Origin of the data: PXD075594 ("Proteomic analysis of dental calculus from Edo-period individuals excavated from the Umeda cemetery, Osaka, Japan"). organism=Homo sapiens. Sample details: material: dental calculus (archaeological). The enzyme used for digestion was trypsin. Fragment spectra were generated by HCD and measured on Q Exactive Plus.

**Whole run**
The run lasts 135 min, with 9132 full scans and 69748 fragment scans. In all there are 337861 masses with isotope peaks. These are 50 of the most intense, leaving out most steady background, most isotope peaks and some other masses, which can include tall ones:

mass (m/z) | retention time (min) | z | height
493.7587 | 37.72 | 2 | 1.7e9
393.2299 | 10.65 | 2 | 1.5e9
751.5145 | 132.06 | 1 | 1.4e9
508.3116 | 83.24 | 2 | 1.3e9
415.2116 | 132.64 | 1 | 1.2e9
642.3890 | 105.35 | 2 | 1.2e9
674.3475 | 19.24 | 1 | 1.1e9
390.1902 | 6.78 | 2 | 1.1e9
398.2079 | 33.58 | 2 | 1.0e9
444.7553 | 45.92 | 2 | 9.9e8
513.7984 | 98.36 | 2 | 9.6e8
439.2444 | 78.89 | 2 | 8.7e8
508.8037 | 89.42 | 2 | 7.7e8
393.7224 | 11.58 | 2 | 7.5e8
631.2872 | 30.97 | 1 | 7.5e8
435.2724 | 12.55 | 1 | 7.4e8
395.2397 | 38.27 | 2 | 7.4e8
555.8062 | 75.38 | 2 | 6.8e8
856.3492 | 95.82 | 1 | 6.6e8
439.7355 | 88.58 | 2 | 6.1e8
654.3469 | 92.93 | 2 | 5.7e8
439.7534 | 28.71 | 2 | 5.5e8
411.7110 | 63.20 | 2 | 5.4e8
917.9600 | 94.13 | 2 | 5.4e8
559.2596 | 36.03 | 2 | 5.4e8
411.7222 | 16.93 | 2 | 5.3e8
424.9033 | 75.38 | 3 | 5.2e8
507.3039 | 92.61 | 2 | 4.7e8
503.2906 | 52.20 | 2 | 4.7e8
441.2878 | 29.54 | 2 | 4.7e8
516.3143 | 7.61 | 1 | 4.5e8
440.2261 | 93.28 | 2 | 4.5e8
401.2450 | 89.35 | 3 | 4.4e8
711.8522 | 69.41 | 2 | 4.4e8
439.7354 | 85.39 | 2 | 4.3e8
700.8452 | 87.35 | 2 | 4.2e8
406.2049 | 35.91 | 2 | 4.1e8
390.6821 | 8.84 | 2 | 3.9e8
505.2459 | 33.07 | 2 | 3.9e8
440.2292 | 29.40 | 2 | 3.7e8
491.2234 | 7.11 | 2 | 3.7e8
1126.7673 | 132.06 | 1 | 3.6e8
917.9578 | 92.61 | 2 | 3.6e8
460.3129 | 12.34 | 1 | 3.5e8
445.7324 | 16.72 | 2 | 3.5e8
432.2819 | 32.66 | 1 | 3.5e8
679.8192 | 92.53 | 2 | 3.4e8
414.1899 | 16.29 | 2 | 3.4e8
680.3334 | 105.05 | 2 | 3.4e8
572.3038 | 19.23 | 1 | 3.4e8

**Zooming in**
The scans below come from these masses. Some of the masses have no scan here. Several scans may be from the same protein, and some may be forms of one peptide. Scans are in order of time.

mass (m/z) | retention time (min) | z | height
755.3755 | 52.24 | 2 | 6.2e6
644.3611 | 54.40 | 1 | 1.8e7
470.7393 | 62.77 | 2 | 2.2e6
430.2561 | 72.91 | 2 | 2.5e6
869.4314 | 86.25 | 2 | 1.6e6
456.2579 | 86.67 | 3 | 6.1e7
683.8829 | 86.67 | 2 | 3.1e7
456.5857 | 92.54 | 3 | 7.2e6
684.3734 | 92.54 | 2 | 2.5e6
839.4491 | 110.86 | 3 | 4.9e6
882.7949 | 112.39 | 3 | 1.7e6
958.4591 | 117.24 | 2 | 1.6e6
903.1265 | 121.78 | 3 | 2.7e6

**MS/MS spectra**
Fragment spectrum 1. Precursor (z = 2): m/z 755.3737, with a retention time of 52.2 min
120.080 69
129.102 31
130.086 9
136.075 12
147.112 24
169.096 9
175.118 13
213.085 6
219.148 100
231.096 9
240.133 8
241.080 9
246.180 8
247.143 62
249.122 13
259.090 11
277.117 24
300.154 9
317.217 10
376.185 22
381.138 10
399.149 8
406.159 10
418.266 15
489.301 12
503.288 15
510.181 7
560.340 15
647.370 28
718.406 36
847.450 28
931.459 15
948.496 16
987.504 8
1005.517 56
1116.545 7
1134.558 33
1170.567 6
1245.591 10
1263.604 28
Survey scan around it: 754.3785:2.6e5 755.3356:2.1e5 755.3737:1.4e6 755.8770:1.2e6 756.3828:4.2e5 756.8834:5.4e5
Best match: VFEEGTEASAATAVK
Estimated confidence: 0.99
Next best: none
Source protein: Alpha-1-antichymotrypsin (SERPINA3, P01011)
Peak identities:
120.080 69 Imm-F
129.102 31 y(1)-18
130.086 9 y(1)-17
136.075 12 n/a
147.112 24 y(1)
169.096 9 n/a
175.118 13 n/a
213.085 6 internal TE-18
219.148 100 a(2)
231.096 9 internal TE
240.133 8 n/a
241.080 9 internal EE-18
246.180 8 y(2)
247.143 62 b(2)
249.122 13 internal FE-28
259.090 11 internal EE
277.117 24 internal FE
300.154 9 n/a
317.217 10 y(3)
376.185 22 b(3)
381.138 10 n/a
399.149 8 n/a
406.159 10 internal FEE
418.266 15 y(4)
489.301 12 y(5)
503.288 15 n/a
510.181 7 n/a
560.340 15 y(6)
647.370 28 y(7)
718.406 36 y(8)
847.450 28 y(9)
931.459 15 n/a
948.496 16 y(10)
987.504 8 y(11)-18
1005.517 56 y(11)
1116.545 7 y(12)-18
1134.558 33 y(12)
1170.567 6 n/a
1245.591 10 y(13)-18
1263.604 28 y(13)

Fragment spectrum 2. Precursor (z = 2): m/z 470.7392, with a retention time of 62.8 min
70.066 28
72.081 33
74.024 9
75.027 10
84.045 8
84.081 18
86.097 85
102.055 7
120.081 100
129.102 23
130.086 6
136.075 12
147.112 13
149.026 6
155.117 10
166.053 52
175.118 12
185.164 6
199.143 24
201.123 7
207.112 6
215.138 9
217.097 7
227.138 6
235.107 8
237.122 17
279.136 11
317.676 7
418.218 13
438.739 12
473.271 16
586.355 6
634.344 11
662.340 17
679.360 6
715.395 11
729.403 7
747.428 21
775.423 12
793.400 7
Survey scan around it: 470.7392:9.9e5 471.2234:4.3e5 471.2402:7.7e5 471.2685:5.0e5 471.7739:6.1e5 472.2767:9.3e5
Best match: FNRPFLM(ox)
Estimated confidence: 0.99
Next best: none
Source protein: Alpha-1-antichymotrypsin (SERPINA3, P01011) (or a close relative)
Peak identities:
70.066 28 Imm-P
72.081 33 n/a
74.024 9 n/a
75.027 10 n/a
84.045 8 n/a
84.081 18 n/a
86.097 85 Imm-L/I
102.055 7 y(1)-64
120.081 100 Imm-F
129.102 23 n/a
130.086 6 n/a
136.075 12 n/a
147.112 13 n/a
149.026 6 n/a
155.117 10 n/a
166.053 52 y(1)
175.118 12 n/a
185.164 6 n/a
199.143 24 n/a
201.123 7 n/a
207.112 6 n/a
215.138 9 y(2)-64
217.097 7 n/a
227.138 6 n/a
235.107 8 n/a
237.122 17 n/a
279.136 11 y(2)
317.676 7 n/a
418.218 13 b(3)
438.739 12 parent-64^2
473.271 16 n/a
586.355 6 n/a
634.344 11 a(5)
662.340 17 b(5)
679.360 6 y(5)
715.395 11 n/a
729.403 7 y(6)-64
747.428 21 a(6)
775.423 12 b(6)
793.400 7 y(6)

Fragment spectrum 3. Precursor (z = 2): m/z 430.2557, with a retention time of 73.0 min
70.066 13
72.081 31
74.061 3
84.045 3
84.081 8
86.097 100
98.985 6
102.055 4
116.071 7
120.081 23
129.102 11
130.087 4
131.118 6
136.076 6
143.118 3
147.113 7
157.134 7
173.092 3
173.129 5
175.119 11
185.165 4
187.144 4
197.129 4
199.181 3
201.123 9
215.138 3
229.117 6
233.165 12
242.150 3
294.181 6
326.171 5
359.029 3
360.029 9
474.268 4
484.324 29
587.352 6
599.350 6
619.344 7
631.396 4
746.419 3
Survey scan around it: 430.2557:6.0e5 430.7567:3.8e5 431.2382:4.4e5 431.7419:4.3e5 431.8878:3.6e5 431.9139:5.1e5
Best match: IDTRLNK
Estimated confidence: 0.25
Next best: other (prob. 0.75)
Peak identities:
70.066 13 n/a
72.081 31 n/a
74.061 3 Imm-T
84.045 3 n/a
84.081 8 Imm-K-17
86.097 100 Imm-L/I
98.985 6 n/a
102.055 4 n/a
116.071 7 n/a
120.081 23 n/a
129.102 11 y(1)-18
130.087 4 y(1)-17
131.118 6 n/a
136.076 6 n/a
143.118 3 n/a
147.113 7 y(1)
157.134 7 n/a
173.092 3 n/a
173.129 5 n/a
175.119 11 n/a
185.165 4 n/a
187.144 4 n/a
197.129 4 n/a
199.181 3 n/a
201.123 9 a(2)
215.138 3 n/a
229.117 6 b(2)
233.165 12 n/a
242.150 3 n/a
294.181 6 n/a
326.171 5 n/a
359.029 3 n/a
360.029 9 n/a
474.268 4 n/a
484.324 29 n/a
587.352 6 n/a
599.350 6 b(5)
619.344 7 n/a
631.396 4 y(5)
746.419 3 y(6)

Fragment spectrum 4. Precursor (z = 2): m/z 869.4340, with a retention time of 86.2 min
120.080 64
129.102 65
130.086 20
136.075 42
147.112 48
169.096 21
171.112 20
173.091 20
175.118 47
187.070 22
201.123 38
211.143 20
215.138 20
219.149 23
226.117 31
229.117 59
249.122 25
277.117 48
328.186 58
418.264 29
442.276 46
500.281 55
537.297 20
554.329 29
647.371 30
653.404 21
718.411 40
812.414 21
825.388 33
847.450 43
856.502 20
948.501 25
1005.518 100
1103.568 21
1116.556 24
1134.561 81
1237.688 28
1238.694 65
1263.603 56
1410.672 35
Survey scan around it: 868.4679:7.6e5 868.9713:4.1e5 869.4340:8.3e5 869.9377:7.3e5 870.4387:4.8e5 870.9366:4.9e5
Relative to scan 1, this peptide measures about 228.12 Da heavier. Recurring here: that scan's y(4), y(7), y(8), y(9), y(10), y(11), y(12) and y(13).
Best match: LDVFEEGTEASAATAVK
Estimated confidence: 0.99
Next best: none
Source protein: Alpha-1-antichymotrypsin (SERPINA3, P01011)
Peak identities:
120.080 64 Imm-F
129.102 65 y(1)-18
130.086 20 y(1)-17
136.075 42 n/a
147.112 48 y(1)
169.096 21 n/a
171.112 20 internal AV
173.091 20 internal AT
175.118 47 n/a
187.070 22 internal EG
201.123 38 a(2)
211.143 20 n/a
215.138 20 n/a
219.149 23 n/a
226.117 31 n/a
229.117 59 b(2)
249.122 25 internal FE-28
277.117 48 internal FE
328.186 58 b(3)
418.264 29 y(4)
442.276 46 n/a
500.281 55 n/a
537.297 20 n/a
554.329 29 n/a
647.371 30 y(7)
653.404 21 n/a
718.411 40 y(8)
812.414 21 n/a
825.388 33 n/a
847.450 43 y(9)
856.502 20 n/a
948.501 25 y(10)
1005.518 100 y(11)
1103.568 21 n/a
1116.556 24 y(12)-18
1134.561 81 y(12)
1237.688 28 n/a
1238.694 65 n/a
1263.603 56 y(13)
1410.672 35 y(14)

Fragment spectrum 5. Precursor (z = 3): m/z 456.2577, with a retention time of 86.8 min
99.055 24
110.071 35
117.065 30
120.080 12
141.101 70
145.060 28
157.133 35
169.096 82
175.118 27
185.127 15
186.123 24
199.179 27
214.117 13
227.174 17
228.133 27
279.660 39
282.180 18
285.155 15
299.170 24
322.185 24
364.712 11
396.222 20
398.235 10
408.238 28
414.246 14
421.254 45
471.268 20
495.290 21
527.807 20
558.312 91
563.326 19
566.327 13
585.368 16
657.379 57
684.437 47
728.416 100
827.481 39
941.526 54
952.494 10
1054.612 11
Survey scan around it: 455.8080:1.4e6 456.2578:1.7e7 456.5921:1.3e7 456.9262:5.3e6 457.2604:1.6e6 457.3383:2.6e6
Best match: GSPAINVAVHVFR
Estimated confidence: 0.99
Next best: none
Source protein: Transthyretin (TTR, P02766)
Peak identities:
99.055 24 n/a
110.071 35 Imm-H
117.065 30 a(2)
120.080 12 Imm-F
141.101 70 internal PA-28
145.060 28 b(2)
157.133 35 internal AI-28
169.096 82 internal PA
175.118 27 y(1)
185.127 15 internal AI
186.123 24 n/a
199.179 27 n/a
214.117 13 a(3)
227.174 17 n/a
228.133 27 internal IN
279.660 39 y(4)^2
282.180 18 internal PAI
285.155 15 internal NVA
299.170 24 internal AIN
322.185 24 y(2)
364.712 11 y(6)^2
396.222 20 internal PAIN
398.235 10 internal AINV
408.238 28 y(11)^3
414.246 14 y(7)^2
421.254 45 y(3)
471.268 20 y(8)^2
495.290 21 internal PAINV
527.807 20 y(9)^2
558.312 91 y(4)
563.326 19 y(10)^2
566.327 13 internal PAINVA
585.368 16 n/a
657.379 57 y(5)
684.437 47 n/a
728.416 100 y(6)
827.481 39 y(7)
941.526 54 y(8)
952.494 10 n/a
1054.612 11 y(9)

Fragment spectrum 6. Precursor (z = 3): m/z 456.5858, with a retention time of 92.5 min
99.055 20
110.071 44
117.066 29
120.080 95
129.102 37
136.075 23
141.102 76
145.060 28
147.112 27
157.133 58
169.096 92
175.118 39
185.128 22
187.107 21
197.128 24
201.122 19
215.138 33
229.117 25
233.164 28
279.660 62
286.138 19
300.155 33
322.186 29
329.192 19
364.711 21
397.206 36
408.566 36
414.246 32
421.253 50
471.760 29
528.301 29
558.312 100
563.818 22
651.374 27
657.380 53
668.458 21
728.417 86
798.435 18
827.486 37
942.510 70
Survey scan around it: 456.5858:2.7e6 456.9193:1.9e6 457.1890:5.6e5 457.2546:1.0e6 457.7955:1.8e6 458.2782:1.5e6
Compared with scan 5, this peptide measures about 0.98 Da heavier. Shared peaks include scan 5's y(3), y(4), y(4)^2, y(5), y(6), y(6)^2, y(7) and y(7)^2. Shifted by that mass, divided by the ion's charge: scan 5's y(8) to 942.510, y(8)^2 to 471.760, y(9)^2 to 528.301, y(10)^2 to 563.818, y(11)^3 to 408.566.
Best match: GSPAIN(deam)VAVHVFR
Estimated confidence: 0.99
Next best: none
Source protein: Transthyretin (TTR, P02766)
Peak identities:
99.055 20 n/a
110.071 44 Imm-H
117.066 29 a(2)
120.080 95 Imm-F
129.102 37 n/a
136.075 23 n/a
141.102 76 internal PA-28
145.060 28 b(2)
147.112 27 n/a
157.133 58 internal AI-28
169.096 92 internal PA
175.118 39 y(1)
185.128 22 internal AI
187.107 21 n/a
197.128 24 n/a
201.122 19 internal IN(deam)-28
215.138 33 n/a
229.117 25 internal IN(deam)
233.164 28 n/a
279.660 62 y(4)^2
286.138 19 internal N(deam)VA
300.155 33 internal AIN(deam)
322.186 29 y(2)
329.192 19 y(5)^2
364.711 21 y(6)^2
397.206 36 internal PAIN(deam)
408.566 36 y(11)^3
414.246 32 y(7)^2
421.253 50 y(3)
471.760 29 y(8)^2
528.301 29 y(9)^2
558.312 100 y(4)
563.818 22 y(10)^2
651.374 27 n/a
657.380 53 y(5)
668.458 21 n/a
728.417 86 y(6)
798.435 18 n/a
827.486 37 y(7)
942.510 70 y(8)

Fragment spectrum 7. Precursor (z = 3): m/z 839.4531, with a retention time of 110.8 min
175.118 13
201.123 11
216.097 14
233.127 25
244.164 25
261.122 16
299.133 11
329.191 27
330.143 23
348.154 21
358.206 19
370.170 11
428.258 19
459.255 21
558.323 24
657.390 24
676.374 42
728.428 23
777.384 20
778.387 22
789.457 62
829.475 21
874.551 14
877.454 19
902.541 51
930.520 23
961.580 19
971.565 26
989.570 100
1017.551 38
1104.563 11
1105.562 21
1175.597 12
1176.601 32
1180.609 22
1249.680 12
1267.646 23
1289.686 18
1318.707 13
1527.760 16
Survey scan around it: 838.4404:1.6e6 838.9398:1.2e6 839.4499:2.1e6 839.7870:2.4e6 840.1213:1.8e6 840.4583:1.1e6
Best match: RYTIAALLSPYSYSTTAVVTNPK
Estimated confidence: 0.99
Next best: none
Source protein: Transthyretin (TTR, P02766)
Peak identities:
175.118 13 n/a
201.123 11 internal LS
216.097 14 n/a
233.127 25 internal PY-28
244.164 25 y(2)
261.122 16 internal PY
299.133 11 n/a
329.191 27 n/a
330.143 23 internal SPY-18
348.154 21 internal SPY
358.206 19 y(3)
370.170 11 n/a
428.258 19 n/a
459.255 21 y(4)
558.323 24 y(5)
657.390 24 y(6)
676.374 42 b(6)
728.428 23 y(7)
777.384 20 n/a
778.387 22 n/a
789.457 62 b(7)
829.475 21 y(8)
874.551 14 a(8)
877.454 19 n/a
902.541 51 b(8)
930.520 23 y(9)
961.580 19 a(9)
971.565 26 b(9)-18
989.570 100 b(9)
1017.551 38 y(10)
1104.563 11 n/a
1105.562 21 n/a
1175.597 12 n/a
1176.601 32 b(22)-18^2
1180.609 22 y(11)
1249.680 12 b(11)
1267.646 23 y(12)
1289.686 18 n/a
1318.707 13 b(12)-18
1527.760 16 y(14)
Likely interfering peptide: TNTALADLVFSDVPGR, 2+, precursor 838.44. Ions: y(1) 175.118, b(2) 216.097, y(3) 329.191, y(4) 428.258, y(7) 777.384, y(10) 1104.563, y(11) 1175.597

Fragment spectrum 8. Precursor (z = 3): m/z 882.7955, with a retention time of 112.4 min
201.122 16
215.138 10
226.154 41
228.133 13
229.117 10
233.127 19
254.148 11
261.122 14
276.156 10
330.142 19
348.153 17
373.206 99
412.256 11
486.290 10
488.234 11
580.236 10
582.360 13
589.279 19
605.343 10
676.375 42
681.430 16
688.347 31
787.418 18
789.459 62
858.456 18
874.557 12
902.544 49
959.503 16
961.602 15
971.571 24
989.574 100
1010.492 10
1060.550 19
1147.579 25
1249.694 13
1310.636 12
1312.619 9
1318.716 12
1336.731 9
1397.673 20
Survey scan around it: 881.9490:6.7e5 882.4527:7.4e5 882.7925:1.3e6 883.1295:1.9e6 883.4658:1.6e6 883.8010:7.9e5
Against scan 7, the neutral mass is about 130.03 Da heavier. The peaks in common include scan 7's b(6), b(7), b(8), b(9) and b(11). Moved by the same mass: scan 7's y(3) to 488.234 (y(4) here), y(4) to 589.279 (y(5) here), y(5) to 688.347 (y(6) here), y(6) to 787.418 (y(7) here), y(7) to 858.456 (y(8) here).
Best match: RYTIAALLSPYSYSTTAVVTN(deam)PKE
Estimated confidence: 0.99
Next best: none
Source protein: Transthyretin (TTR, P02766)
Peak identities:
201.122 16 internal LS
215.138 10 internal TI
226.154 41 internal PK
228.133 13 n/a
229.117 10 n/a
233.127 19 internal PY-28
254.148 11 n/a
261.122 14 internal PY
276.156 10 y(2)
330.142 19 internal SPY-18
348.153 17 internal SPY
373.206 99 y(3)
412.256 11 n/a
486.290 10 b(9)-18^2
488.234 11 y(4)
580.236 10 n/a
582.360 13 n/a
589.279 19 y(5)
605.343 10 b(5)
676.375 42 b(6)
681.430 16 n/a
688.347 31 y(6)
787.418 18 y(7)
789.459 62 b(7)
858.456 18 y(8)
874.557 12 n/a
902.544 49 b(8)
959.503 16 y(9)
961.602 15 n/a
971.571 24 b(9)-18
989.574 100 b(9)
1010.492 10 n/a
1060.550 19 y(10)
1147.579 25 y(11)
1249.694 13 b(11)
1310.636 12 y(12)
1312.619 9 n/a
1318.716 12 b(12)-18
1336.731 9 b(12)
1397.673 20 y(13)

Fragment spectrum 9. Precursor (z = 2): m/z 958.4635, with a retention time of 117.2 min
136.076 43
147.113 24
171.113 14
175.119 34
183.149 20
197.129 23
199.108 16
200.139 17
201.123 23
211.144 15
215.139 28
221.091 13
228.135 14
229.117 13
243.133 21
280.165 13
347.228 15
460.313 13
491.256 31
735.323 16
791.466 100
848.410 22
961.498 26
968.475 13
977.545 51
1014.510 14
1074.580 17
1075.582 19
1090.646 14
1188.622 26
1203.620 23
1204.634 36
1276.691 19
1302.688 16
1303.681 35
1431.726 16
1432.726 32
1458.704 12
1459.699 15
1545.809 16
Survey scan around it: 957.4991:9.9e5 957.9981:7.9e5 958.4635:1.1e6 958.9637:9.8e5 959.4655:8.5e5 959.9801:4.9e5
Best match: no peptide assigned

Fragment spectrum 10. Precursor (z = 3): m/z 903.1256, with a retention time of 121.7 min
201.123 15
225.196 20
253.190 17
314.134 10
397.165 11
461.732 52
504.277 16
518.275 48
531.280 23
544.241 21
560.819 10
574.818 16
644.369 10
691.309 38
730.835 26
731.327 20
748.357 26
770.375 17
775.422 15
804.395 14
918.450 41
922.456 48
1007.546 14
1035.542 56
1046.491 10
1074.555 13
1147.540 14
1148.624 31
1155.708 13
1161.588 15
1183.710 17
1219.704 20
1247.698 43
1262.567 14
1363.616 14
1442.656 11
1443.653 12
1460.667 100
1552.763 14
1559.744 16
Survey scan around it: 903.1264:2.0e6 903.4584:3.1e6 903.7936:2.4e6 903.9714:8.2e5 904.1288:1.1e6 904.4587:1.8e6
Best match: FNRPFLM(ox)IIVPTDTQNIFFM(diox)SK
Estimated confidence: 0.90
Next best: none
Source protein: Alpha-1-antichymotrypsin (SERPINA3, P01011)
Peak identities:
201.123 15 n/a
225.196 20 n/a
253.190 17 n/a
314.134 10 internal PTD
397.165 11 n/a
461.732 52 b(7)^2
504.277 16 n/a
518.275 48 b(8)^2
531.280 23 n/a
544.241 21 y(4)
560.819 10 n/a
574.818 16 b(9)^2
644.369 10 n/a
691.309 38 y(5)
730.835 26 y(12)^2
731.327 20 n/a
748.357 26 n/a
770.375 17 n/a
775.422 15 b(6)
804.395 14 y(6)
918.450 41 n/a
922.456 48 b(7)
1007.546 14 a(8)
1035.542 56 b(8)
1046.491 10 y(8)
1074.555 13 n/a
1147.540 14 y(9)
1148.624 31 b(9)
1155.708 13 n/a
1161.588 15 n/a
1183.710 17 n/a
1219.704 20 a(10)
1247.698 43 b(10)
1262.567 14 y(10)
1363.616 14 y(11)
1442.656 11 y(12)-18
1443.653 12 y(12)-17
1460.667 100 y(12)
1552.763 14 n/a
1559.744 16 y(13)

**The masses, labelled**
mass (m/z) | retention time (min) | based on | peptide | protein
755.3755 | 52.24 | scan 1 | VFEEGTEASAATAVK | SERPINA3
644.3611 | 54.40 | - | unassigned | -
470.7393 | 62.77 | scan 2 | FNRPFLM(ox) | SERPINA3 (or a close relative)
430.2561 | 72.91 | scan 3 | IDTRLNK (only a guess) | -
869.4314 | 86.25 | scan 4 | LDVFEEGTEASAATAVK | SERPINA3
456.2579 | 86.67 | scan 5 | GSPAINVAVHVFR | TTR
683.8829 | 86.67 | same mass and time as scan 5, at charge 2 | GSPAINVAVHVFR | TTR
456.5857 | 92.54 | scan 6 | GSPAIN(deam)VAVHVFR | TTR
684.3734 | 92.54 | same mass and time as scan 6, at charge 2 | GSPAIN(deam)VAVHVFR | TTR
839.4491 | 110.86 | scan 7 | RYTIAALLSPYSYSTTAVVTNPK | TTR
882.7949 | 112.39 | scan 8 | RYTIAALLSPYSYSTTAVVTN(deam)PKE | TTR
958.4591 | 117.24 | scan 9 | unassigned | -
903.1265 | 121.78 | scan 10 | FNRPFLM(ox)IIVPTDTQNIFFM(diox)SK | SERPINA3

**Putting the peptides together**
- Scans 1, 2, 4 and 10: 4 peptides of Alpha-1-antichymotrypsin (SERPINA3, P01011). These scans cover residues 363-379 and 395-416 of its 423 residues. 1 of the peptides could also come from a close relative.
- Scans 5, 6, 7 and 8: 3 peptides of Transthyretin (TTR, P02766). These scans cover residues 42-54 and 124-147 of its 147 residues.